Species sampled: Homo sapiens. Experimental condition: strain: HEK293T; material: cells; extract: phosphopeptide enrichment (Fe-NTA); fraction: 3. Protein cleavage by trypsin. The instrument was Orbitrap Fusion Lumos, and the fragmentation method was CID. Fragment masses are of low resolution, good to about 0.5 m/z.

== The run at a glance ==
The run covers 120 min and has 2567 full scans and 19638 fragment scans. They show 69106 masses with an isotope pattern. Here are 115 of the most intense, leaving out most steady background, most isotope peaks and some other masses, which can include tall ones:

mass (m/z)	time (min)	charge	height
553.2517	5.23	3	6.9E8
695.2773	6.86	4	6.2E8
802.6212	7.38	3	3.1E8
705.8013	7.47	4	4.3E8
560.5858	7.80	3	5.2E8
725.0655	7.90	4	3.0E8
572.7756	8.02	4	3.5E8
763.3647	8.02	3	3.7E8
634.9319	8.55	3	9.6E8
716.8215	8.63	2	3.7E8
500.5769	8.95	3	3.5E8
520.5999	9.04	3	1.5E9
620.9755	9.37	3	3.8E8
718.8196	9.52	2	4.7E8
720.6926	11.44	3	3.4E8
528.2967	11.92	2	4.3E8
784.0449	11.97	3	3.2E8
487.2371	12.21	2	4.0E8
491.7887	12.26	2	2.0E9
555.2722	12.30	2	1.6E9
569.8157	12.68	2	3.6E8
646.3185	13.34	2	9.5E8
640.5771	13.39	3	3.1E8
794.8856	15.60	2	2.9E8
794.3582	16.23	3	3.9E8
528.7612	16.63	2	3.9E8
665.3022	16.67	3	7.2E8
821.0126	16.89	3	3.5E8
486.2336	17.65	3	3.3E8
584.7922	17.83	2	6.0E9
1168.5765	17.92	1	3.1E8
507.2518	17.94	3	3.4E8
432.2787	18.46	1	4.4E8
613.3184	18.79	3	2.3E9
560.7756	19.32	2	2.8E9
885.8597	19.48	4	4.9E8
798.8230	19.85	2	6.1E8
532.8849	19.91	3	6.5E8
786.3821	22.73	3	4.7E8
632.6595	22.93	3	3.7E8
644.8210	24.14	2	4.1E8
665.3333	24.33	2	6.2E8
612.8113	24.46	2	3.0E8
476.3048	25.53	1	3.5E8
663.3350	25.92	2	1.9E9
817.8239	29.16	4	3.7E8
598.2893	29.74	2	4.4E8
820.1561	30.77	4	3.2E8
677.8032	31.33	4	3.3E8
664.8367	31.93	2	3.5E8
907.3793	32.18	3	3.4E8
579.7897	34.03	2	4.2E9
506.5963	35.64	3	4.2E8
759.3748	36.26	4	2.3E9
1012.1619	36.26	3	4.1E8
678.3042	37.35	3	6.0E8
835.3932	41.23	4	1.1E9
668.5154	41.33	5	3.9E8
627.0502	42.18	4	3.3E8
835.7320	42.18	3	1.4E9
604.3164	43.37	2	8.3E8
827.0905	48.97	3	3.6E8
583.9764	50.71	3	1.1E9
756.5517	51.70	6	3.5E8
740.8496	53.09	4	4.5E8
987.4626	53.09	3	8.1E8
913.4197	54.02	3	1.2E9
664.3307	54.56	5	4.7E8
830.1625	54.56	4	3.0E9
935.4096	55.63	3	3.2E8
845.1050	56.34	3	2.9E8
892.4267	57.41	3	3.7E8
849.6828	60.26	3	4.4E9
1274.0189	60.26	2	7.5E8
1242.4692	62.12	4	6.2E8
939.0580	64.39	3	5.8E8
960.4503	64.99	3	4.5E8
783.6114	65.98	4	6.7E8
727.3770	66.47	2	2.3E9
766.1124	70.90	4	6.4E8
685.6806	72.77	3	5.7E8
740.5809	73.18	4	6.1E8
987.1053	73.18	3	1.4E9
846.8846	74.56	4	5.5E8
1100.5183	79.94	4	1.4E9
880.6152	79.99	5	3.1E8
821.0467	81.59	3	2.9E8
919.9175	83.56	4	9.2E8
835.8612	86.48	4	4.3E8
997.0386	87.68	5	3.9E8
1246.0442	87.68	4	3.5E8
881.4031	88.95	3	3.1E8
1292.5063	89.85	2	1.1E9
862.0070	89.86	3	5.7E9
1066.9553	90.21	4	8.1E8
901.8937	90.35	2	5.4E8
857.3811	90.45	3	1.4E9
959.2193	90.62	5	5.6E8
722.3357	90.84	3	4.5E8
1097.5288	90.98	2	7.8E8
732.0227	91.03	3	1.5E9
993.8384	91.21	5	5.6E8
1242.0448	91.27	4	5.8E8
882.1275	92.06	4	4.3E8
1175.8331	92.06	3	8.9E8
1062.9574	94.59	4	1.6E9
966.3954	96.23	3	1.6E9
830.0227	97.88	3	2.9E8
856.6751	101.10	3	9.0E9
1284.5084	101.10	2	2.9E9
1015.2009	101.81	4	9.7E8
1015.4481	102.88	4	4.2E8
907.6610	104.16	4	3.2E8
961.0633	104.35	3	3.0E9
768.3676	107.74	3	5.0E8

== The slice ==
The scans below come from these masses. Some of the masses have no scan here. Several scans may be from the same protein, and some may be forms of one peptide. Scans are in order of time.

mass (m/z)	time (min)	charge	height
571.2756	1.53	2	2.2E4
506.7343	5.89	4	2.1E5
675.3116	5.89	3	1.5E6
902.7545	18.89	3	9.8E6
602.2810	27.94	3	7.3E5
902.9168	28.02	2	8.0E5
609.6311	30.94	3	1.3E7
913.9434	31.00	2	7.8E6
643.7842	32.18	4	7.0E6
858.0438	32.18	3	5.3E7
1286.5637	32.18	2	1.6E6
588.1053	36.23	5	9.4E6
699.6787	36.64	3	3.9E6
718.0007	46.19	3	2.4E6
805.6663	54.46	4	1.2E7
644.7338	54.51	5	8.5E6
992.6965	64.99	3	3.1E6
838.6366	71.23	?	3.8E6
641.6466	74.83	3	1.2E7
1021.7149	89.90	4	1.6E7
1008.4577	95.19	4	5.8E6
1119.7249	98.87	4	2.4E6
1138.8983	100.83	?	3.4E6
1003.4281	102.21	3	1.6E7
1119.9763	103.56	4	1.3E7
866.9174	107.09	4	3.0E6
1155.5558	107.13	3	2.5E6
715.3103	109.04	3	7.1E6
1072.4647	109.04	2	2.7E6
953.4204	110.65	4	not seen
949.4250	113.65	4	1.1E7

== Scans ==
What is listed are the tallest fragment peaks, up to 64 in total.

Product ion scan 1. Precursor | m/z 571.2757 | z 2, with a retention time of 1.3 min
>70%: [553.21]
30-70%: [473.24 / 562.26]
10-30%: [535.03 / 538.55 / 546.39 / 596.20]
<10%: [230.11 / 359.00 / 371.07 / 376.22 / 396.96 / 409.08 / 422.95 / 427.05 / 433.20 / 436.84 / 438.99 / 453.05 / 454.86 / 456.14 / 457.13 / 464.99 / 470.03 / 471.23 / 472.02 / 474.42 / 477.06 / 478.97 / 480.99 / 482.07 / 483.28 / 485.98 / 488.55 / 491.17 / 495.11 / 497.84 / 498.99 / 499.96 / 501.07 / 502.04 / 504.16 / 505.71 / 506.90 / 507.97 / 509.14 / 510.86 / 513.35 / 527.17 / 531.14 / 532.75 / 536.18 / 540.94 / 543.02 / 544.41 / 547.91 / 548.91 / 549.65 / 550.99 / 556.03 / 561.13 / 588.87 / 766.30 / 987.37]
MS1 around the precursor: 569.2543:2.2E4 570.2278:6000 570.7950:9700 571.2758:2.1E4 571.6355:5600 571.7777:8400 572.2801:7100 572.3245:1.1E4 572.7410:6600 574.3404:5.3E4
Best match: none found

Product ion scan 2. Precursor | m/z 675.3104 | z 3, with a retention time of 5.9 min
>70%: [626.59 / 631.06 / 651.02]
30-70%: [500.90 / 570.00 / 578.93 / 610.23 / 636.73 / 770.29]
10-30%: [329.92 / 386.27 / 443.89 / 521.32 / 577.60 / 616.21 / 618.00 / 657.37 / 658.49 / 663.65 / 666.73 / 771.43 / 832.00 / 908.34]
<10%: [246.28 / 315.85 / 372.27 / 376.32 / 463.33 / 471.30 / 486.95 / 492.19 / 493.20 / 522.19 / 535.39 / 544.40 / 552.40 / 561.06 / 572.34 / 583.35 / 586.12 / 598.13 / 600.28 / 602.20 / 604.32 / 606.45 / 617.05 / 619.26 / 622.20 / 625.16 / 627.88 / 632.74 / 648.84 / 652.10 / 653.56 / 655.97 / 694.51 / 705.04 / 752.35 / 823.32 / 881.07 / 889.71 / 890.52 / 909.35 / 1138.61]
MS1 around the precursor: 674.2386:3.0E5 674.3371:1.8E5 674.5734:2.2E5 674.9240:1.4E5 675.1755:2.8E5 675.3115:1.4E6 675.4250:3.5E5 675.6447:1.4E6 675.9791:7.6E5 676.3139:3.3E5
Best match: [+229.1629]-GPHHLDNSS[+79.9663]PGPGSEAR (0.95)
From: Ataxin-2-like protein (ATXN2L, Q8WWM7)
Ions assigned: 246.28 (y2); 329.92 (b4²⁺); 443.89 (b6²⁺); 500.90 (b7²⁺); 521.32 (b3); 522.19 (b3 13C); 535.39 (b8-H2O²⁺); 544.40 (b8²⁺); 570.00 (y11²⁺); 578.93 (b9-H3PO4²⁺); 616.21 (y6); 617.05 (y6 13C); 655.97 (b11-H3PO4²⁺); 658.49 (b4); 770.29 (y8); 1138.61 (y11)

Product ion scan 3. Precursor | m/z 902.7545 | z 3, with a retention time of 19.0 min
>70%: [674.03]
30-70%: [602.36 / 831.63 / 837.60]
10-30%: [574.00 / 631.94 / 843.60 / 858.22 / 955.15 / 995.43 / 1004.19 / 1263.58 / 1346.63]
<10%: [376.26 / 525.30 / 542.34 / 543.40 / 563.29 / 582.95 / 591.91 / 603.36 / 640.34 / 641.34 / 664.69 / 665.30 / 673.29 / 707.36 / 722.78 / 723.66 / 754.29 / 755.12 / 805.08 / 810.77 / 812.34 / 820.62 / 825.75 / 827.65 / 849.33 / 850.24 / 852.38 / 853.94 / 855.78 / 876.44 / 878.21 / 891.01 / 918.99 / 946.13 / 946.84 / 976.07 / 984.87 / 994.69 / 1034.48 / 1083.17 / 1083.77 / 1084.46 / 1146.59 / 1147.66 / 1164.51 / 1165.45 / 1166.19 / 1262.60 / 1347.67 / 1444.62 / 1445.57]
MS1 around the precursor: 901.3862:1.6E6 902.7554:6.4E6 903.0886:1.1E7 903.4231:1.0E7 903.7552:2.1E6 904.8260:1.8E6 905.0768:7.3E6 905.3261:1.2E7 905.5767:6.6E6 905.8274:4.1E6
Best match: [+229.1629]-GHTDTEGRPPS[+79.9663]PPPTST[+79.9663]PEK[+229.1629] (0.75) / [+229.1629]-GHTDTEGRPPS[+79.9663]PPPTS[+79.9663]TPEK[+229.1629] (0.10) / something else (0.15)
From: Heat shock factor protein 1 (HSF1, Q00613)
Ions assigned (top candidate): 376.26 (y1); 525.30 (b3); 542.34 (b8²⁺); 582.95 (y9-H3PO4²⁺); 602.36 (y3); 603.36 (y3 13C); 631.94 (y9²⁺); 640.34 (b4); 641.34 (b4 13C); 674.03 (b11-H3PO4²⁺); 812.34 (y12²⁺); 1004.19 (b17-H3PO4²⁺); 1164.51 (y9-H3PO4); 1166.19 (b19²⁺); 1262.60 (y9); 1346.63 (b11-H3PO4); 1347.67 (b11-H3PO4 13C); 1444.62 (b11); 1445.57 (b11 13C)

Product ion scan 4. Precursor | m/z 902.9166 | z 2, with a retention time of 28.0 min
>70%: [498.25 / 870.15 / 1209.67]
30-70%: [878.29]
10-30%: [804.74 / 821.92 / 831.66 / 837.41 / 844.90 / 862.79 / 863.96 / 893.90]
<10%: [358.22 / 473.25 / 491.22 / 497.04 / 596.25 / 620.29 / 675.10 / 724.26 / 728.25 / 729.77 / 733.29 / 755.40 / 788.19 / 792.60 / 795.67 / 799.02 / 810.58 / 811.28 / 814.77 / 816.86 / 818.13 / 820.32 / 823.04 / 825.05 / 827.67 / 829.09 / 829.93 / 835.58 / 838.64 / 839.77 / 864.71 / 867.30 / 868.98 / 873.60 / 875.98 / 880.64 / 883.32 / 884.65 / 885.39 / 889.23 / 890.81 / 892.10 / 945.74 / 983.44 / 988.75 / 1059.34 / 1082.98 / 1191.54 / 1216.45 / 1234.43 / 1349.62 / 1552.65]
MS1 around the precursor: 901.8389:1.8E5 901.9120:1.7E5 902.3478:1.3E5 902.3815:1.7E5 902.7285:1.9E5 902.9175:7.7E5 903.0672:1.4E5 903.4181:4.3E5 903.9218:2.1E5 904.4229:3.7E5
Best match: [+229.1629]-QGT[+79.9663]PEYSLETSAGR (0.99)
From: Homeobox protein Hox-B9 (HOXB9, P17482)
Ions assigned: 358.22 (b1); 473.25 (y5-H2O); 491.22 (y5); 498.25 (b3-H3PO4); 596.25 (b3); 620.29 (y6); 733.29 (y7); 820.32 (y8); 893.90 (parent-H2O²⁺); 983.44 (y9); 1191.54 (y11-H2O); 1209.67 (y11); 1216.45 (b9-H3PO4); 1349.62 (y13-H3PO4)

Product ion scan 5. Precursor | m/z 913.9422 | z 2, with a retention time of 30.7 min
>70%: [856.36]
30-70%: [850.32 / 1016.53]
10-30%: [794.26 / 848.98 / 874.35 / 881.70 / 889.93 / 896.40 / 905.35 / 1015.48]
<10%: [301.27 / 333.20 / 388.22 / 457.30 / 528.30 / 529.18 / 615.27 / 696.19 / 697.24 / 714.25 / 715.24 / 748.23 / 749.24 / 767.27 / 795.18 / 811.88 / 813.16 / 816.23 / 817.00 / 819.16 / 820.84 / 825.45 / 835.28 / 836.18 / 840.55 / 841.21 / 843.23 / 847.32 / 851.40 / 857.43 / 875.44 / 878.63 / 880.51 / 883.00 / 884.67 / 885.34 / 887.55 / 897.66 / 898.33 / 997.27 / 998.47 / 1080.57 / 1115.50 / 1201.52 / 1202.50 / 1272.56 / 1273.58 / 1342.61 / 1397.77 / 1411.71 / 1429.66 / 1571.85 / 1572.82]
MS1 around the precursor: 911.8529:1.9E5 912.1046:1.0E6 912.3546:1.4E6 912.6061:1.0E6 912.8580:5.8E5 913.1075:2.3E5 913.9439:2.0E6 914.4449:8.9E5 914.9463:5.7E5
Best match: [+229.1629]-ASS[+79.9663]ASVPAVGASAEGTR (0.85) / [+229.1629]-AS[+79.9663]SASVPAVGASAEGTR (0.10)
From: Pantothenate kinase 2, mitochondrial (PANK2, Q9BZ23)
Ions assigned (top candidate): 301.27 (b1); 333.20 (y3); 388.22 (b2); 457.30 (b3-H3PO4); 528.30 (b4-H3PO4); 529.18 (b4-H3PO4 13C); 615.27 (b5-H3PO4); 714.25 (b6-H3PO4); 748.23 (y8); 794.26 (b6-H2O); 795.18 (b6-H2O 13C); 847.32 (y9); 998.47 (y11-NH3); 1015.48 (y11); 1201.52 (y13); 1272.56 (y14)

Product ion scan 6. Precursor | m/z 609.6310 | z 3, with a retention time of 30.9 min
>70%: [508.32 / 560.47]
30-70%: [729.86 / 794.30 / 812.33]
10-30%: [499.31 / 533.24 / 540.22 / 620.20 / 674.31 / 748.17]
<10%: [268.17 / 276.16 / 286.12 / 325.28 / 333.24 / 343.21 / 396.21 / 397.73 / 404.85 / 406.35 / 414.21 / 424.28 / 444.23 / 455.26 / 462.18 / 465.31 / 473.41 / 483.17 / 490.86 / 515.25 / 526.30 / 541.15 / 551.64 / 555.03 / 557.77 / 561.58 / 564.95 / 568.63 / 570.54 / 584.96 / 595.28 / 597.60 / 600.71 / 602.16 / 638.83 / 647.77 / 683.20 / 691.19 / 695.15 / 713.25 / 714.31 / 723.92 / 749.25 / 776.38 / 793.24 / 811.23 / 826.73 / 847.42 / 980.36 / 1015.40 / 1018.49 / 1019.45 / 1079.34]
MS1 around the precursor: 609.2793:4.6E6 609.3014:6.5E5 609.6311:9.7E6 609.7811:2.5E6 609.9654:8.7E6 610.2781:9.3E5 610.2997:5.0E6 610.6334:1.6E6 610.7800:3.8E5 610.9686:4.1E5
Same neutral mass as scan 5, in a different charge state and at about the same time. The peaks in common include that scan's y3, y9 and y11.
Best match: [+229.1629]-ASS[+79.9663]ASVPAVGASAEGTR (0.50) / [+229.1629]-AS[+79.9663]SASVPAVGASAEGTR (0.40) / [+229.1629]-ASSAS[+79.9663]VPAVGASAEGTR (0.05)
From: Pantothenate kinase 2, mitochondrial (PANK2, Q9BZ23)
Ions assigned (top candidate): 333.24 (y3); 424.28 (y9²⁺); 462.18 (y4); 490.86 (b8²⁺); 499.31 (y11-H2O²⁺); 508.32 (y11²⁺); 533.24 (y5); 540.22 (b9²⁺); 557.77 (y12²⁺); 620.20 (y6); 647.77 (b12²⁺); 674.31 (b13-H2O²⁺ or y7-NH3); 691.19 (y7); 713.25 (b5); 748.17 (y8 or b14²⁺); 776.38 (b15²⁺); 794.30 (b6-H2O); 812.33 (b6); 847.42 (y9); 980.36 (b8); 1015.40 (y11)

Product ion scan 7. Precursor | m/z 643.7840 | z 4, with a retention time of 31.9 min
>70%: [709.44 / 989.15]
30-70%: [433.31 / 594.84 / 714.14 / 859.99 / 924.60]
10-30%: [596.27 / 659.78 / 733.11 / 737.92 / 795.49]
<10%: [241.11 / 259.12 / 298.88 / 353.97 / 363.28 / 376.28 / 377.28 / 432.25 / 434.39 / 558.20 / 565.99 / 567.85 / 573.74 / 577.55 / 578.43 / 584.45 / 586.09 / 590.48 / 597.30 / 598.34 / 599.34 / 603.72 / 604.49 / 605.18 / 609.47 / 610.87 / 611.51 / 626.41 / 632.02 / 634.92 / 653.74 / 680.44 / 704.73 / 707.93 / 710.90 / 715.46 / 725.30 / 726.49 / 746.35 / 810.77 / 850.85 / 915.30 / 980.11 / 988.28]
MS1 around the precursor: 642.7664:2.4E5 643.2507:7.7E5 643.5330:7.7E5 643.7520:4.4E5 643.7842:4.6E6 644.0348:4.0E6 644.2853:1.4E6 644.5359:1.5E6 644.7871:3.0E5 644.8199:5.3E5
Best match: [+229.1629]-K[+229.1629]MS[+79.9663]DDEDDDEEEYGK[+229.1629] (0.99)
From: Transcription elongation factor SPT6 (SUPT6H, Q7KZ85)
Ions assigned: 298.88 (y3²⁺); 376.28 (y1); 377.28 (y1 13C); 433.31 (y2); 434.39 (y2 13C); 573.74 (b6-H3PO4²⁺); 578.43 (y3-H2O); 596.27 (y3); 597.30 (y3 13C); 680.44 (b7²⁺); 725.30 (y4); 726.49 (y4 13C); 737.92 (b8²⁺); 795.49 (b9²⁺); 859.99 (b10²⁺); 924.60 (b11²⁺); 980.11 (b12-H2O²⁺); 989.15 (b12²⁺)

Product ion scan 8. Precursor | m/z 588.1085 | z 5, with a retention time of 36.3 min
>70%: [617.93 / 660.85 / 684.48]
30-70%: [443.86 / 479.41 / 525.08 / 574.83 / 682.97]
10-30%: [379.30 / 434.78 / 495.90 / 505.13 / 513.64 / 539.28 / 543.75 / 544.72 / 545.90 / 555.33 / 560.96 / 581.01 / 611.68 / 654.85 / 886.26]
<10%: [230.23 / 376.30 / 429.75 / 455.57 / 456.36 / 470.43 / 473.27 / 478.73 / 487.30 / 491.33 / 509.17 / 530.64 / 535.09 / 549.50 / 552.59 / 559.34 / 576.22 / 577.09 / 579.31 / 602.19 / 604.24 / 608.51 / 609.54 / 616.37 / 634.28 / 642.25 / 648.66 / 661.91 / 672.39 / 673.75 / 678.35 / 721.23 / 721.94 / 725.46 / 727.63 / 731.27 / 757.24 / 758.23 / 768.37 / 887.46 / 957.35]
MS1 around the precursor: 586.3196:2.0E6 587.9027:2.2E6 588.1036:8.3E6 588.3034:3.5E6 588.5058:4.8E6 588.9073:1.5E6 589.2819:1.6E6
Best match: [+229.1629]-EVS[-18.0106]DDEAEEK[+229.1629]EDK[+229.1629]EEEK[+229.1629] (0.70) / [+229.1629]-E[-18.0106]VSDDEAEEK[+229.1629]EDK[+229.1629]EEEK[+229.1629] (0.05) / [+229.1629]-EVSD[-18.0106]DEAEEK[+229.1629]EDK[+229.1629]EEEK[+229.1629] (0.05) / something else (0.20)
From: Heat shock protein HSP 90-alpha (HSP90AA1, P07900)
Ions assigned (top candidate): 376.30 (y1); 379.30 (b5²⁺); 443.86 (b6²⁺); 479.41 (b7²⁺); 487.30 (y2-H2O); 505.13 (y2); 509.17 (b3-H2O); 543.75 (b8²⁺); 560.96 (y5²⁺); 574.83 (y8³⁺); 617.93 (y9³⁺); 634.28 (y3); 642.25 (b4); 660.85 (y10³⁺); 682.97 (y7²⁺); 684.48 (y11³⁺); 725.46 (b13³⁺); 727.63 (y12³⁺); 757.24 (b5); 758.23 (b5 13C); 886.26 (b6); 887.46 (b6 13C); 957.35 (b7)

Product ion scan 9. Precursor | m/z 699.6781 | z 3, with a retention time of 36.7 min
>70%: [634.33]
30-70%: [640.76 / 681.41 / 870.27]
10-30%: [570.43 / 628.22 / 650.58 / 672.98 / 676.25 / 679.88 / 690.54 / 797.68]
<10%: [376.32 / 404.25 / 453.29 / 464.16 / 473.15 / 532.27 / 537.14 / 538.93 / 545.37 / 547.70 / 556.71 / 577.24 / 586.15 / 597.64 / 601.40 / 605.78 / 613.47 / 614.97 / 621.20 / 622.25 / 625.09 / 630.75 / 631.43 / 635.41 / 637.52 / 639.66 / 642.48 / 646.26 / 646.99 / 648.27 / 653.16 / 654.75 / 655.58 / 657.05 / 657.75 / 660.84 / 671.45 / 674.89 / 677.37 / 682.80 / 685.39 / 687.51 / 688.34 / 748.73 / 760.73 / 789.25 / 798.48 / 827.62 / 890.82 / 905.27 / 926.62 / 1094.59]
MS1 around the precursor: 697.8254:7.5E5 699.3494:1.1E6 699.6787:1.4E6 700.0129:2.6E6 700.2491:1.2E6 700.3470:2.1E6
Best match: [+229.1629]-DARS[+79.9663]PS[+79.9663]PAHIVSNK[+229.1629] (0.99)
From: Transcription factor 7-like 2 (TCF7L2, Q9NQB0)
Ions assigned: 453.29 (b6-H3PO4²⁺); 537.14 (b8-H3PO4²⁺); 547.70 (y8²⁺); 605.78 (b9-H3PO4²⁺); 676.25 (y4); 677.37 (y4 13C); 679.88 (y10²⁺); 789.25 (y5); 905.27 (b6-H3PO4); 1094.59 (y8)

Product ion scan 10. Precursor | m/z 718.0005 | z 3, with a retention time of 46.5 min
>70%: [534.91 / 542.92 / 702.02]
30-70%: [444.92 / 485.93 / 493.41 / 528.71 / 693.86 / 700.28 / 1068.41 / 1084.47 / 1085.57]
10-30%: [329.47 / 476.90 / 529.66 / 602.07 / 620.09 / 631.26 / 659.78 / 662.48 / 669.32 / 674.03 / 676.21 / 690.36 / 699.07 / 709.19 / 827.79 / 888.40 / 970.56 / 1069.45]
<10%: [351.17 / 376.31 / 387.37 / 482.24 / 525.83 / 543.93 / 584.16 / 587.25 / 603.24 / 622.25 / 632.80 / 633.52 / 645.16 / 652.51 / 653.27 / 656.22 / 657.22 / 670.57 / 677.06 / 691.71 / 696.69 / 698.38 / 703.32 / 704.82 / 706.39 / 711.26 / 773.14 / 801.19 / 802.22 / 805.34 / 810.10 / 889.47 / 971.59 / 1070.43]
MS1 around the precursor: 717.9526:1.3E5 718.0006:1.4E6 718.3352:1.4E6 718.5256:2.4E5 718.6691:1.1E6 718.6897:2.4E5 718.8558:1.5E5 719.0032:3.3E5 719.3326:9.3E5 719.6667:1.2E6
Best match: [+229.1629]-DHYQDPVPGITPSSSS[+79.9663]R (0.25) / [+229.1629]-DHYQDPVPGITPS[+79.9663]SSSR (0.20) / [+229.1629]-DHYQDPVPGITPSS[+79.9663]SSR (0.20) / [+229.1629]-DHYQDPVPGITPSSS[+79.9663]SR (0.20)
From: Transcription elongation factor SPT6 (SUPT6H, Q7KZ85)
Ions assigned (top candidate): 387.37 (b4²⁺); 444.92 (b5²⁺); 482.24 (b2); 485.93 (y10-H3PO4²⁺ or y9²⁺); 493.41 (b6²⁺); 534.91 (y10²⁺); 542.92 (b7²⁺); 620.09 (b9²⁺); 632.80 (y12²⁺); 645.16 (b3); 676.21 (b10²⁺); 690.36 (y13²⁺); 700.28 (y6); 703.32 (y7-H3PO4); 801.19 (y7); 802.22 (y7 13C); 888.40 (b5); 889.47 (b5 13C); 970.56 (y10-H3PO4); 1068.41 (y10); 1069.45 (y10 13C); 1084.47 (b7); 1085.57 (b7 13C)

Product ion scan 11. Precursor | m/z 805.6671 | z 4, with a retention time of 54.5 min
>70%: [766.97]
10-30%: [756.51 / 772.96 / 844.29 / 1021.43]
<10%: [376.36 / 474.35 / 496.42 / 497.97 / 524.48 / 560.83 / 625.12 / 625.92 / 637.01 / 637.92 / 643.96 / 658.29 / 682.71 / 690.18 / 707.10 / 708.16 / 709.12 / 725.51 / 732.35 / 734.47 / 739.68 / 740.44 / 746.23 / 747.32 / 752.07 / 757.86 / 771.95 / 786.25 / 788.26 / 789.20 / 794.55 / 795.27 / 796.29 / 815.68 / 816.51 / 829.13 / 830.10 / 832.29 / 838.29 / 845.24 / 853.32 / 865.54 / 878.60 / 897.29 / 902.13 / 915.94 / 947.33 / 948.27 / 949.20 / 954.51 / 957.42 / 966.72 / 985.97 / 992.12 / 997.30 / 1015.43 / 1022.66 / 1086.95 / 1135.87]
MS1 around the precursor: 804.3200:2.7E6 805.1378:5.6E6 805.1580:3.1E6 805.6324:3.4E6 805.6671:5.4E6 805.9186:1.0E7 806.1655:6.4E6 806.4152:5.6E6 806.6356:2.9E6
Best match: [+229.1629]-ESEDK[+229.1629]PEIEDVGS[-18.0106]DEEEEK[+229.1629]K[+229.1629] (0.80) / [+229.1629]-ESEDK[+229.1629]PEIEDVGSD[-18.0106]EEEEK[+229.1629]K[+229.1629] (0.05) / something else (0.15)
From: Heat shock protein HSP 90-alpha (HSP90AA1, P07900)
Ions assigned (top candidate): 376.36 (y1); 690.18 (b4); 795.27 (y10²⁺); 844.29 (y16³⁺ or y11-H2O²⁺)

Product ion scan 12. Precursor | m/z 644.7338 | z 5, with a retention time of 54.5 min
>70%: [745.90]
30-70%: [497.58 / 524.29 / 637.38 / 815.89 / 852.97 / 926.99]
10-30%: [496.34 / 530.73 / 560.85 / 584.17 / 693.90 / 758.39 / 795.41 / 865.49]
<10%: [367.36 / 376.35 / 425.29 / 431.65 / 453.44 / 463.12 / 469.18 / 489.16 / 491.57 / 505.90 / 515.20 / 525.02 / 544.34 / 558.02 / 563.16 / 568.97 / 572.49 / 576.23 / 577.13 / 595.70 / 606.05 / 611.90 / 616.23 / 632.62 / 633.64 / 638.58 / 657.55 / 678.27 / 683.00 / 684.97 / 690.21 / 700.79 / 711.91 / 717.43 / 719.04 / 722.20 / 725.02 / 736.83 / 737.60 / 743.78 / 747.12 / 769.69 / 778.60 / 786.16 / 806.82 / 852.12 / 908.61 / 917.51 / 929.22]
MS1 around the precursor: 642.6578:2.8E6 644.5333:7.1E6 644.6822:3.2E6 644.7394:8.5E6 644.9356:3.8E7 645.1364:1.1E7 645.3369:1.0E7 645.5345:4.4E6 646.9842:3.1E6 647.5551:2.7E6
Best match: [+229.1629]-ESEDK[+229.1629]PEIEDVGS[-18.0106]DEEEEK[+229.1629]K[+229.1629] (0.70) / [+229.1629]-ESEDK[+229.1629]PEIEDVGSDE[-18.0106]EEEK[+229.1629]K[+229.1629] (0.10) / [+229.1629]-ESEDK[+229.1629]PEIEDVGSD[-18.0106]EEEEK[+229.1629]K[+229.1629] (0.05) / something else (0.15)
From: Heat shock protein HSP 90-alpha (HSP90AA1, P07900)
Ions assigned (top candidate): 376.35 (y1); 496.34 (y4²⁺); 524.29 (b5²⁺); 530.73 (y10³⁺); 560.85 (y5²⁺); 637.38 (b7²⁺); 690.21 (b4); 693.90 (b8²⁺); 745.90 (y9²⁺); 758.39 (b9²⁺); 795.41 (y10²⁺); 815.89 (b10²⁺); 852.97 (y11²⁺); 865.49 (b11²⁺)

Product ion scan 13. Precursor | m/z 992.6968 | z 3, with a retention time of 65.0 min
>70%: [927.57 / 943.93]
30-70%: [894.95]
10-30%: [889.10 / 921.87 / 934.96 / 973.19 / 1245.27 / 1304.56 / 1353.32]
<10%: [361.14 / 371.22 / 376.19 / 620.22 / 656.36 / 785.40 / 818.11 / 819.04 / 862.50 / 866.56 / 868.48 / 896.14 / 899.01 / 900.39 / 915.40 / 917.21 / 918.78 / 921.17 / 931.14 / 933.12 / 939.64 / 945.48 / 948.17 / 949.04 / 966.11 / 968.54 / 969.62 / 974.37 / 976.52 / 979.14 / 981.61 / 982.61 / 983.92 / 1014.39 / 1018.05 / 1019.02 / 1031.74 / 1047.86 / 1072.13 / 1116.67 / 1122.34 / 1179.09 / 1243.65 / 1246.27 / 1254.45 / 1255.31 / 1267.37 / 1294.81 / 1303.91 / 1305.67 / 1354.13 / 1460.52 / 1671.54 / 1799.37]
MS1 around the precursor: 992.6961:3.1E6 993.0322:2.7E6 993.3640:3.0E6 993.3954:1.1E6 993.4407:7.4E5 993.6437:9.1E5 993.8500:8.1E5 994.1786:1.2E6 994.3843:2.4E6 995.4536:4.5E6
Best match: [+42.0106]-SDFVES[+79.9663]EAEES[+79.9663]EEEYNDEGEVVPR (0.70) / [+42.0106]-SDFVES[+79.9663]EAEESEEEY[+79.9663]NDEGEVVPR (0.15) / [+42.0106]-S[+79.9663]DFVESEAEES[+79.9663]EEEYNDEGEVVPR (0.05)
From: Transcription elongation factor SPT6 (SUPT6H, Q7KZ85)
Ions assigned (top candidate): 371.22 (y3); 620.22 (b5); 656.36 (y6); 785.40 (y7); 866.56 (y14²⁺); 921.87 (y15-H2O²⁺); 931.14 (y15²⁺); 1014.39 (y9); 1179.09 (y19²⁺); 1243.65 (y20²⁺); 1245.27 (b10); 1246.27 (b10 13C); 1303.91 (b22-H3PO4²⁺ or b21²⁺); 1353.32 (b22²⁺); 1799.37 (b14)

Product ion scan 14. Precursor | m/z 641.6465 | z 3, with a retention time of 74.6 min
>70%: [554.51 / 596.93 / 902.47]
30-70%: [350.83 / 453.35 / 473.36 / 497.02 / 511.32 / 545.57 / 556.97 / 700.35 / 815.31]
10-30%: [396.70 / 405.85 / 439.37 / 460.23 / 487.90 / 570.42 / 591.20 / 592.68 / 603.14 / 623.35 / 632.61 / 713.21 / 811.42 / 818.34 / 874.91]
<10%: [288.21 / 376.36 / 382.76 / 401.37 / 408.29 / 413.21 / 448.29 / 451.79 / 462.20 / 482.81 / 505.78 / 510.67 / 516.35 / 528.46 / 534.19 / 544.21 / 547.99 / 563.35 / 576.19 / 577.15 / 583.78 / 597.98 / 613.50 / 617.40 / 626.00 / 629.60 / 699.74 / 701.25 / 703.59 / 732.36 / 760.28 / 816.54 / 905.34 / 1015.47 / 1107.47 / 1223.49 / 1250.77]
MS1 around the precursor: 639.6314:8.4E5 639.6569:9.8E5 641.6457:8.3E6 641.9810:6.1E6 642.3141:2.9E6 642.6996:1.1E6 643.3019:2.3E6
Best match: [+229.1629]-TEPSS[+79.9663]PLSDPSDIIR (0.75) / [+229.1629]-TEPS[+79.9663]SPLSDPSDIIR (0.20)
From: Zinc finger and BTB domain-containing protein 21 (ZBTB21, Q9ULJ3)
Ions assigned (top candidate): 288.21 (y2); 350.83 (y6²⁺); 401.37 (y3); 408.29 (y7²⁺); 451.79 (y8²⁺); 460.23 (b2); 462.20 (b7-H3PO4²⁺); 505.78 (b8-H3PO4²⁺); 511.32 (b7²⁺); 516.35 (y4); 554.51 (b8²⁺); 556.97 (y10²⁺); 563.35 (b9-H3PO4²⁺); 591.20 (y11-H3PO4²⁺); 603.14 (y5 or b9-H2O²⁺); 700.35 (y6); 701.25 (y6 13C); 713.21 (b5-H3PO4 or b12-H3PO4²⁺); 732.36 (y13²⁺); 811.42 (b5); 815.31 (y7); 818.34 (b13²⁺); 874.91 (b14²⁺); 902.47 (y8); 1015.47 (y9); 1223.49 (b9)

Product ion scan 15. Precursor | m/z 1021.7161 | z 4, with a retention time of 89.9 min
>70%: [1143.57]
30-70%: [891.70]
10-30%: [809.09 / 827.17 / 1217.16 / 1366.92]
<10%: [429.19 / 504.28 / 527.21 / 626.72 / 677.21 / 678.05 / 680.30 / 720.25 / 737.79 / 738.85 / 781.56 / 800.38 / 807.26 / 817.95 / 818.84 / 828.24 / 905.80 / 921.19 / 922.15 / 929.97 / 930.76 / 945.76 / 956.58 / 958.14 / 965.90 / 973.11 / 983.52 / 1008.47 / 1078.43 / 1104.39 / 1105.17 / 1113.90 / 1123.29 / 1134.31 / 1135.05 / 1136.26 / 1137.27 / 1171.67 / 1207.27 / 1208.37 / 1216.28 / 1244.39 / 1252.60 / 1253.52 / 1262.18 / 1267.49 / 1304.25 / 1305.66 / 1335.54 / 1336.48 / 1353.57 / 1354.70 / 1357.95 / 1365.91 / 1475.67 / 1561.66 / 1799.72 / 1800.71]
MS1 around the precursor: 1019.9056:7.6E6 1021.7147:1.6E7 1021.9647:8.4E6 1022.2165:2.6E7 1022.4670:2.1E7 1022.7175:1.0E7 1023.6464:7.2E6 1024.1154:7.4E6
Best match: [+229.1629]-GS[+79.9663]PEFPAQETPTTFPEEAPTVSPAVAQSNSSEEEAR (0.99)
From: Protein PRRC2B (PRRC2B, Q5JSZ5)
Ions assigned: 504.28 (y4); 680.30 (b4); 720.25 (y6); 737.79 (y14²⁺); 781.56 (y15²⁺); 807.26 (y7); 827.17 (b5 or b13²⁺); 891.70 (b14-H2O²⁺); 929.97 (y18²⁺); 956.58 (y19-H2O²⁺); 1008.47 (y9); 1252.60 (b9); 1335.54 (b10-H2O); 1353.57 (b10); 1354.70 (b10 13C); 1561.66 (y15); 1799.72 (b14)

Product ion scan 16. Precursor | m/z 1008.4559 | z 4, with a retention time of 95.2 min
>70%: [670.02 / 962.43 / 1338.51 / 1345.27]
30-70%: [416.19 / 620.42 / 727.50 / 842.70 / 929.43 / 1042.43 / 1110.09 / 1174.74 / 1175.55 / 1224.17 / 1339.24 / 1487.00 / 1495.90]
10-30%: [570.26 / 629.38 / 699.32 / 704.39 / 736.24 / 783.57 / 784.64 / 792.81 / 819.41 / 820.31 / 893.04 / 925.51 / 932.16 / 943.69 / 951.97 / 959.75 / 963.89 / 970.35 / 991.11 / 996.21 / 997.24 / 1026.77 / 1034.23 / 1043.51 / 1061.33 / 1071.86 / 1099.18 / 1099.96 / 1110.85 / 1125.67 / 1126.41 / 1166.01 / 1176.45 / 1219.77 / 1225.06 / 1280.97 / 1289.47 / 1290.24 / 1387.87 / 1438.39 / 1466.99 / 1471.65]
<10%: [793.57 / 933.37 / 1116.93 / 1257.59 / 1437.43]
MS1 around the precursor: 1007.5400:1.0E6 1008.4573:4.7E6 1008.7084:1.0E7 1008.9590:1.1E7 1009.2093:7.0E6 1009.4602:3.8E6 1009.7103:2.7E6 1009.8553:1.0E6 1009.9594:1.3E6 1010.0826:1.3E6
Best match: [+229.1629]-ADPGEDDLGGTVDIVES[+79.9663]EPENDHGVELLDQNSSIR (0.98)
From: Zinc finger Y-chromosomal protein (ZFY, P08048) (or a close relative)
Ions assigned: 416.19 (b2); 570.26 (b4); 699.32 (b5); 704.39 (y6); 819.41 (y7); 820.31 (y7 13C); 929.43 (b7); 962.43 (y17²⁺); 997.24 (y27³⁺); 1026.77 (y18²⁺); 1042.43 (b8); 1043.51 (b8 13C); 1110.09 (y19²⁺); 1125.67 (y20-H3PO4²⁺); 1174.74 (y10 or y20²⁺); 1224.17 (y21²⁺); 1257.59 (b11); 1280.97 (y22²⁺); 1387.87 (y24²⁺); 1438.39 (y25²⁺); 1466.99 (y26²⁺); 1471.65 (b13)

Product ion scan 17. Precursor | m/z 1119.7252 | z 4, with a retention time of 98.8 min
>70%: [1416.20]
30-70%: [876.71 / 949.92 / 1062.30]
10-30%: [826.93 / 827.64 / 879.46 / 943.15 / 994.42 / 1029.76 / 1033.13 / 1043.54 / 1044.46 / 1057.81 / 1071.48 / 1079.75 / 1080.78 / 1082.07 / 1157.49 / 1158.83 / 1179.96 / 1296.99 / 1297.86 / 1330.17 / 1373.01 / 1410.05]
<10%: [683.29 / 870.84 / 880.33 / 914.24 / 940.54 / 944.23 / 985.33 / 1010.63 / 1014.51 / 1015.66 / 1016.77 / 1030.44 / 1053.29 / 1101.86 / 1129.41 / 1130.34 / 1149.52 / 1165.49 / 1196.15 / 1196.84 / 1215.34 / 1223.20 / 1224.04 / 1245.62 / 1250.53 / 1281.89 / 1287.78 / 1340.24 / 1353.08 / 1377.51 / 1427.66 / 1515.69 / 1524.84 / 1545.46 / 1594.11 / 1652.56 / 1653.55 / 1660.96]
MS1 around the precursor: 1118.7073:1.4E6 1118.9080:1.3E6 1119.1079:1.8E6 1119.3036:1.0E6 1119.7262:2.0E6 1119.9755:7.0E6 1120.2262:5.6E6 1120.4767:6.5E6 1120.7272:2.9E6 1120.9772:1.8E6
Best match: [+229.1629]-LGLGIDEDDPTADDTSAAVTEEM[+15.9949]PPLEGDDDTS[+79.9663]RMEEVD (0.35) / [+229.1629]-LGLGIDEDDPTADDTSAAVTEEM[+15.9949]PPLEGDDDT[+79.9663]SRMEEVD (0.15) / [+229.1629]-LGLGIDEDDPTADDTSAAVTEEMPPLEGDDDT[+79.9663]SRM[+15.9949]EEVD (0.05) / something else (0.45)
From: Heat shock protein HSP 90-alpha (HSP90AA1, P07900), if the peptide is right
Ions assigned (top candidate): 683.29 (b5); 879.46 (b15²⁺); 943.15 (y16²⁺); 1043.54 (b19²⁺); 1149.52 (b21-H2O²⁺); 1157.49 (b9); 1158.83 (b21²⁺); 1196.15 (y20²⁺); 1196.84 (y21-H3PO4²⁺); 1223.20 (b22²⁺); 1245.62 (y21²⁺); 1287.78 (b23-H2O²⁺); 1296.99 (b23²⁺)

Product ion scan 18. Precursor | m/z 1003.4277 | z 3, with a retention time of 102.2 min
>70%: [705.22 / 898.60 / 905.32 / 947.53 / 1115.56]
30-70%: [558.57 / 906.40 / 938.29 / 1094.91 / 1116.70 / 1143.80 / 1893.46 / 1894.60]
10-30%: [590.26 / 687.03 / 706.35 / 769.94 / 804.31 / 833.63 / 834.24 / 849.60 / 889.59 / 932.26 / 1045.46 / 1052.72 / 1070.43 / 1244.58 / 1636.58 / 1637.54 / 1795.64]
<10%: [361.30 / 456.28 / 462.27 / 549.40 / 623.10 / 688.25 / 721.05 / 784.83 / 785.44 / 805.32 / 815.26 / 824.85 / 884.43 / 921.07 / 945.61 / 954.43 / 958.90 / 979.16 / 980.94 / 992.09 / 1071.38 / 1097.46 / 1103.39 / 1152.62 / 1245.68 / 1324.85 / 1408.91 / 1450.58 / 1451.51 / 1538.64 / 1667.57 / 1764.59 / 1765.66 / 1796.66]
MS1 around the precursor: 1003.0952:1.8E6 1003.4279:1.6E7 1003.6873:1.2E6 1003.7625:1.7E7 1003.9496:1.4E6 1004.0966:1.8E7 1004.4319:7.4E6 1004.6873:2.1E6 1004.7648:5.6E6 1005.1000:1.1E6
Best match: [+229.1629]-ILDEDS[+79.9663]WS[+79.9663]DGEQEPITVDQTWR (0.99)
From: KAT8 regulatory NSL complex subunit 2 (KANSL2, Q9H9L4)
Ions assigned: 361.30 (y2); 456.28 (b2); 462.27 (y3); 558.57 (y9²⁺); 590.26 (y4); 623.10 (y10²⁺); 687.03 (y11²⁺); 705.22 (y5); 706.35 (y5 13C); 769.94 (b11-H3PO4²⁺); 804.31 (y6); 805.32 (y6 13C); 815.26 (b5); 834.24 (b12-H3PO4²⁺); 884.43 (b6-H3PO4); 898.60 (b13-H3PO4²⁺); 905.32 (y7); 906.40 (y7 13C); 921.07 (y15²⁺); 938.29 (b13-H2O²⁺); 947.53 (b13²⁺); 954.43 (a6); 1052.72 (b15²⁺); 1070.43 (b7-H3PO4); 1071.38 (b7-H3PO4 13C); 1115.56 (y9); 1116.70 (y9 13C); 1152.62 (b17²⁺); 1244.58 (y10); 1245.68 (y10 13C); 1450.58 (b9); 1451.51 (b9 13C); 1538.64 (b11-H3PO4); 1636.58 (b11); 1637.54 (b11 13C); 1764.59 (b12); 1765.66 (b12 13C); 1795.64 (b13-H3PO4); 1796.66 (b13-H3PO4 13C); 1893.46 (b13); 1894.60 (b13 13C)

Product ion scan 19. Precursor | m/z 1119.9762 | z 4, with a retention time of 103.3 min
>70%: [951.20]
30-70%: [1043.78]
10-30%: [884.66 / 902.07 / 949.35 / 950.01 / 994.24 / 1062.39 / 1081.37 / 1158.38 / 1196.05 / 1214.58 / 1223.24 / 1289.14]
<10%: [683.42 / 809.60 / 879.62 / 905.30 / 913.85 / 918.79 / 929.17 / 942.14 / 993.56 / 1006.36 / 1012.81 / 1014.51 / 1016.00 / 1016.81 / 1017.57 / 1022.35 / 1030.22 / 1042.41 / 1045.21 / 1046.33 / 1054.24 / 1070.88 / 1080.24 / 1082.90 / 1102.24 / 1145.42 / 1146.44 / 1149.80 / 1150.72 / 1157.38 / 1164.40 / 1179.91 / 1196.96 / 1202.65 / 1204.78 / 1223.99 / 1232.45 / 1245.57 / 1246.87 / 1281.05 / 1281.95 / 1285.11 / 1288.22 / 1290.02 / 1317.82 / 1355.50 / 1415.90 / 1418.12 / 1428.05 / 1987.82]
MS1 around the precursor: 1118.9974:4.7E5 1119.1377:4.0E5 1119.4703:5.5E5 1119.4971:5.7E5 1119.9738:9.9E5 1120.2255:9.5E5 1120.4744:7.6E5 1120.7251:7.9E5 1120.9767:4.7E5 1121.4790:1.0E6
Best match: [+229.1629]-LGLGIDEDDPTADDTSAAVTEEMPPLEGDDDTS[+79.9663]RM[+15.9949]EEVD at M+1 (0.65) / [+229.1629]-LGLGIDEDDPTADDTSAAVTEEMPPLEGDDDT[+79.9663]SRM[+15.9949]EEVD at M+1 (0.25) / something else (0.10)
From: Heat shock protein HSP 90-alpha (HSP90AA1, P07900)
Ions assigned (top candidate): 683.42 (b5); 902.07 (y16-H3PO4²⁺); 951.20 (y16²⁺); 994.24 (b18²⁺); 1016.81 (y17²⁺); 1042.41 (b8); 1043.78 (b19²⁺); 1062.39 (y8); 1081.37 (y18²⁺); 1145.42 (y19²⁺); 1149.80 (b21-H2O²⁺); 1158.38 (b21²⁺); 1196.05 (y20²⁺); 1223.24 (b22²⁺); 1245.57 (y21²⁺); 1281.05 (y22²⁺); 1355.50 (b11)

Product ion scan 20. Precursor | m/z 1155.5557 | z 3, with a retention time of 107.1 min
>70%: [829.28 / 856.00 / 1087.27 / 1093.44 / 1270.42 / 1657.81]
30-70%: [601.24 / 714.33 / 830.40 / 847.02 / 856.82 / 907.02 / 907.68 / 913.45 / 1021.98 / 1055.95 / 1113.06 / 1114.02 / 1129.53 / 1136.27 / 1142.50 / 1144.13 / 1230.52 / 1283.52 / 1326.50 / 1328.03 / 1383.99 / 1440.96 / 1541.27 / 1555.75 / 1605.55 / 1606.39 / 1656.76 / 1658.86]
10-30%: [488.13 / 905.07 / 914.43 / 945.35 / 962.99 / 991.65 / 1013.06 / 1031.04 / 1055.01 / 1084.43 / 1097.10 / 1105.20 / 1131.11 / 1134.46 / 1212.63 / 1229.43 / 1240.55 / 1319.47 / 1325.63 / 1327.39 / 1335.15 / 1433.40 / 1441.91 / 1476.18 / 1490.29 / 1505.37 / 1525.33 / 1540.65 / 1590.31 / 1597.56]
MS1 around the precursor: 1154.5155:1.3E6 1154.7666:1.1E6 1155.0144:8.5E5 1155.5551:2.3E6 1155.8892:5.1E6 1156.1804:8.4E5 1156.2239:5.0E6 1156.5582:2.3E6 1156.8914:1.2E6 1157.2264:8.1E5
Best match: [+229.1629]-EELIAQGLLESEDRPAEDS[+79.9663]EDEVLAELR (0.99)
From: Transcriptional adapter 3 (TADA3, O75528)
Ions assigned: 488.13 (b2 or y4); 601.24 (y5 or b3); 714.33 (b4); 829.28 (y7); 830.40 (y7 13C); 856.00 (y15-H3PO4²⁺); 905.07 (y15²⁺); 907.02 (b14²⁺); 913.45 (b6); 914.43 (b6 13C); 1055.95 (b17²⁺); 1113.06 (b18²⁺); 1142.50 (y10-H3PO4 or y20-H3PO4²⁺); 1240.55 (y10); 1325.63 (b10); 1476.18 (b25-H3PO4²⁺); 1540.65 (b26-H3PO4²⁺); 1555.75 (y13); 1656.76 (b13)

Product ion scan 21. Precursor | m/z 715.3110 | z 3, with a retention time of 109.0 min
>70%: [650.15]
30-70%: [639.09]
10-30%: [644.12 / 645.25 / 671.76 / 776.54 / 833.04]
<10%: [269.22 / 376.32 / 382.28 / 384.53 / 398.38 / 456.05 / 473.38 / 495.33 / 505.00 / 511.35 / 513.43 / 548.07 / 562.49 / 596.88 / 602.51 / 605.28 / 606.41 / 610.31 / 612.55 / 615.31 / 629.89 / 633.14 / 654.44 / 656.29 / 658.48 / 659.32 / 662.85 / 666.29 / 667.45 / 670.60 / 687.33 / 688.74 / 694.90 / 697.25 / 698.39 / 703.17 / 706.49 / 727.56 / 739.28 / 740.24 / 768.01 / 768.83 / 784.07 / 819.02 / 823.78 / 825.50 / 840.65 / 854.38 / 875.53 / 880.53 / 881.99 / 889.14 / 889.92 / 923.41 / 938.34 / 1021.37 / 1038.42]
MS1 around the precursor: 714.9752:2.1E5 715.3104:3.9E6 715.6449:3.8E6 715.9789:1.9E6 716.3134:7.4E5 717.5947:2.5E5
Best match: [+229.1629]-LVS[+79.9663]FHDDS[+79.9663]DEDLLHI (0.99)
From: Cation-independent mannose-6-phosphate receptor (IGF2R, P11717)
Ions assigned: 269.22 (y2); 398.38 (b5-H3PO4²⁺); 456.05 (b6-H3PO4²⁺); 495.33 (y4); 513.43 (b7-H3PO4²⁺); 596.88 (b8-H3PO4²⁺); 639.09 (b14-H3PO4³⁺); 654.44 (b9-H3PO4²⁺); 658.48 (b4-H3PO4); 659.32 (b4-H3PO4 13C); 671.76 (b14³⁺); 776.54 (b11-H3PO4²⁺); 825.50 (b11²⁺); 833.04 (b12-H3PO4²⁺); 875.53 (b5-H2O); 881.99 (b12²⁺); 923.41 (y8-H3PO4); 938.34 (b13²⁺)

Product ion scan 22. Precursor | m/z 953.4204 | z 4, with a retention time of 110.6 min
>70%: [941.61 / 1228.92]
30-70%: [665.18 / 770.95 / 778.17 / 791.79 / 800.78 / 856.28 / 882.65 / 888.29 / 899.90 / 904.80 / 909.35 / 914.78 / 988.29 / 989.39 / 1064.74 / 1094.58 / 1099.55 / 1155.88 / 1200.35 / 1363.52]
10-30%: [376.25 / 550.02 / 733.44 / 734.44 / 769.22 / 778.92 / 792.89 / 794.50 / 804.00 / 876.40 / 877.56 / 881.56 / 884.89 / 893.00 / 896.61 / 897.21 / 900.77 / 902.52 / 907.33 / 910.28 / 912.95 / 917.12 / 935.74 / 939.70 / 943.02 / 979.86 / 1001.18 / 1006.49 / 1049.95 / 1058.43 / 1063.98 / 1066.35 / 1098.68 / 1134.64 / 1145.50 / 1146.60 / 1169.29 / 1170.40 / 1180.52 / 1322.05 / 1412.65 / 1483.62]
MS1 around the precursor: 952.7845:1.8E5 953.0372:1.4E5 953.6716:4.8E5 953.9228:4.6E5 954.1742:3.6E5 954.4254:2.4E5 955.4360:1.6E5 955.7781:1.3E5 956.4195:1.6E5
Best match: [+229.1629]-LTPRPS[+79.9663]PS[+79.9663]PM[+15.9949]IESTPMSIAGDAT[+79.9663]PLLDEMDR (0.40) / [+229.1629]-LT[+79.9663]PRPSPS[+79.9663]PM[+15.9949]IESTPMSIAGDAT[+79.9663]PLLDEMDR (0.15) / [+229.1629]-LT[+79.9663]PRPS[+79.9663]PSPM[+15.9949]IESTPMSIAGDAT[+79.9663]PLLDEMDR (0.15) / something else (0.30)
From: Transcription elongation factor SPT6 (SUPT6H, Q7KZ85), if the peptide is right
Ions assigned (top candidate): 550.02 (y4); 665.18 (y5); 778.17 (y6); 791.79 (b11²⁺); 794.50 (b5); 856.28 (b12²⁺); 899.90 (b13²⁺); 988.29 (y8); 989.39 (y8 13C); 1058.43 (b7); 1064.74 (b16²⁺); 1169.29 (y9); 1170.40 (y9 13C); 1200.35 (b19²⁺); 1228.92 (b20²⁺); 1322.05 (b22²⁺); 1483.62 (y13)

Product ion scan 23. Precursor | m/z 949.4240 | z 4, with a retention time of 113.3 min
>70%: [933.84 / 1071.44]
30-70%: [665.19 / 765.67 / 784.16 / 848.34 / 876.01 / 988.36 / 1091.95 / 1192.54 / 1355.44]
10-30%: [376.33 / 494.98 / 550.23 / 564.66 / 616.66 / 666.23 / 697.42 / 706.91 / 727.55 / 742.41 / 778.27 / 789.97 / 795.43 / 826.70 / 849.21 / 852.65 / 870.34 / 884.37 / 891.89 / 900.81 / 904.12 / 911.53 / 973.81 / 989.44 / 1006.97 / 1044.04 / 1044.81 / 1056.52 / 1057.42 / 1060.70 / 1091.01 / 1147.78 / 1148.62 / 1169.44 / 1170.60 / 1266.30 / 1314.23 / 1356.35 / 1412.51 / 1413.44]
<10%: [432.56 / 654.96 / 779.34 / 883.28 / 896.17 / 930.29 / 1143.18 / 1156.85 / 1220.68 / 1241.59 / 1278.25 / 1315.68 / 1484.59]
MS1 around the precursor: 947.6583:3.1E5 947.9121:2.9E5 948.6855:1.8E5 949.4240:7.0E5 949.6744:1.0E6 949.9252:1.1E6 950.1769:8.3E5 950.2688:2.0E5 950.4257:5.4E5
Best match: [+229.1629]-LTPRPS[+79.9663]PS[+79.9663]PMIESTPMSIAGDAT[+79.9663]PLLDEMDR (0.75) / [+229.1629]-LT[+79.9663]PRPSPS[+79.9663]PMIESTPMSIAGDAT[+79.9663]PLLDEMDR (0.10) / something else (0.15)
From: Transcription elongation factor SPT6 (SUPT6H, Q7KZ85)
Ions assigned (top candidate): 550.23 (y4); 665.19 (y5); 666.23 (y5 13C); 697.42 (b4); 706.91 (y12²⁺); 727.55 (b10²⁺); 742.41 (y13²⁺); 778.27 (y6); 779.34 (y6 13C); 784.16 (b11²⁺); 848.34 (b12²⁺); 891.89 (b13²⁺); 988.36 (y8); 989.44 (y8 13C); 1006.97 (y18²⁺); 1056.52 (b16²⁺); 1071.44 (y9-H3PO4); 1091.01 (b17-H2O²⁺); 1143.18 (b19-H3PO4²⁺); 1169.44 (y9); 1192.54 (b19²⁺); 1220.68 (b20²⁺); 1278.25 (b21²⁺); 1355.44 (y11); 1356.35 (y11 13C); 1412.51 (y12)

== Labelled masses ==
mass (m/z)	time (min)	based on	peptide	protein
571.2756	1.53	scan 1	unlabelled	-
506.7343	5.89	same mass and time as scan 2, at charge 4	[+229.1629]-GPHHLDNSS[+79.9663]PGPGSEAR	ATXN2L
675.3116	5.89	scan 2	[+229.1629]-GPHHLDNSS[+79.9663]PGPGSEAR	ATXN2L
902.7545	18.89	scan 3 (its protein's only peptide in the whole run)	[+229.1629]-GHTDTEGRPPS[+79.9663]PPPTST[+79.9663]PEK[+229.1629] (site uncertain)	HSF1 (rests on one peptide)
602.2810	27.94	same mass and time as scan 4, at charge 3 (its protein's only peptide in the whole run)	[+229.1629]-QGT[+79.9663]PEYSLETSAGR	HOXB9 (rests on one peptide)
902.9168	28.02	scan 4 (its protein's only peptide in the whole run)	[+229.1629]-QGT[+79.9663]PEYSLETSAGR	HOXB9 (rests on one peptide)
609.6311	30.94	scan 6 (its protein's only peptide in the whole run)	[+229.1629]-ASS[+79.9663]ASVPAVGASAEGTR (site uncertain)	PANK2 (rests on one peptide)
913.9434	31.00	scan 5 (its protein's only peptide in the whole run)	[+229.1629]-ASS[+79.9663]ASVPAVGASAEGTR (site uncertain)	PANK2 (rests on one peptide)
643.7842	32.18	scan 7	[+229.1629]-K[+229.1629]MS[+79.9663]DDEDDDEEEYGK[+229.1629]	SUPT6H
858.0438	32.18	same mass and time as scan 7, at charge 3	[+229.1629]-K[+229.1629]MS[+79.9663]DDEDDDEEEYGK[+229.1629]	SUPT6H
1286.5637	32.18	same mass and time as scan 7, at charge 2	[+229.1629]-K[+229.1629]MS[+79.9663]DDEDDDEEEYGK[+229.1629]	SUPT6H
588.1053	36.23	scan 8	[+229.1629]-EVS[-18.0106]DDEAEEK[+229.1629]EDK[+229.1629]EEEK[+229.1629] (site uncertain)	HSP90AA1
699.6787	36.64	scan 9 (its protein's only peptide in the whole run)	[+229.1629]-DARS[+79.9663]PS[+79.9663]PAHIVSNK[+229.1629]	TCF7L2 (rests on one peptide)
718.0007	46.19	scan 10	[+229.1629]-DHYQDPVPGITPSSSS[+79.9663]R (site uncertain)	SUPT6H
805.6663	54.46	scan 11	[+229.1629]-ESEDK[+229.1629]PEIEDVGS[-18.0106]DEEEEK[+229.1629]K[+229.1629] (site uncertain)	HSP90AA1
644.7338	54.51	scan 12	[+229.1629]-ESEDK[+229.1629]PEIEDVGS[-18.0106]DEEEEK[+229.1629]K[+229.1629] (site uncertain)	HSP90AA1
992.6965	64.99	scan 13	[+42.0106]-SDFVES[+79.9663]EAEES[+79.9663]EEEYNDEGEVVPR (site uncertain)	SUPT6H
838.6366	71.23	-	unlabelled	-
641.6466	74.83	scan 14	[+229.1629]-TEPSS[+79.9663]PLSDPSDIIR (site uncertain)	ZBTB21
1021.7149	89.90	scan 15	[+229.1629]-GS[+79.9663]PEFPAQETPTTFPEEAPTVSPAVAQSNSSEEEAR	PRRC2B
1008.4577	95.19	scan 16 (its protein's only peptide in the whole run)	[+229.1629]-ADPGEDDLGGTVDIVES[+79.9663]EPENDHGVELLDQNSSIR	ZFY (or a close relative) (rests on one peptide)
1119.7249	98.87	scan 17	[+229.1629]-LGLGIDEDDPTADDTSAAVTEEM[+15.9949]PPLEGDDDTS[+79.9663]RMEEVD (only a guess)	HSP90AA1, if the peptide is right
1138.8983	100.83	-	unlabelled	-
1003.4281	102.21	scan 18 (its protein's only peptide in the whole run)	[+229.1629]-ILDEDS[+79.9663]WS[+79.9663]DGEQEPITVDQTWR	KANSL2 (rests on one peptide)
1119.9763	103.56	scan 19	[+229.1629]-LGLGIDEDDPTADDTSAAVTEEMPPLEGDDDTS[+79.9663]RM[+15.9949]EEVD at M+1 (site uncertain)	HSP90AA1
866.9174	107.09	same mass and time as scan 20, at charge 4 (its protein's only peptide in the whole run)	[+229.1629]-EELIAQGLLESEDRPAEDS[+79.9663]EDEVLAELR	TADA3 (rests on one peptide)
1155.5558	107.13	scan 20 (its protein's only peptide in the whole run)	[+229.1629]-EELIAQGLLESEDRPAEDS[+79.9663]EDEVLAELR	TADA3 (rests on one peptide)
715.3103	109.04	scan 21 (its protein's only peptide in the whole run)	[+229.1629]-LVS[+79.9663]FHDDS[+79.9663]DEDLLHI	IGF2R (rests on one peptide)
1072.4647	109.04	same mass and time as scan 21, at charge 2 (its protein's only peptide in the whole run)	[+229.1629]-LVS[+79.9663]FHDDS[+79.9663]DEDLLHI	IGF2R (rests on one peptide)
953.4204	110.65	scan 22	[+229.1629]-LTPRPS[+79.9663]PS[+79.9663]PM[+15.9949]IESTPMSIAGDAT[+79.9663]PLLDEMDR (only a guess)	SUPT6H, if the peptide is right
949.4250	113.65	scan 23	[+229.1629]-LTPRPS[+79.9663]PS[+79.9663]PMIESTPMSIAGDAT[+79.9663]PLLDEMDR (site uncertain)	SUPT6H

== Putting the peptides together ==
- Scans 7, 10, 13 and 23: 4 peptides of Transcription elongation factor SPT6 (SUPT6H, Q7KZ85). These scans cover residues 2-25, 123-137, 1513-1529 and 1696-1726 of its 1726 residues. Scan 22 may belong here too.
- Scans 8, 11, 12 and 19: 3 peptides of Heat shock protein HSP 90-alpha (HSP90AA1, P07900). These scans cover residues 229-245, 251-270 and 694-732 of its 732 residues. Scan 17 may belong here too.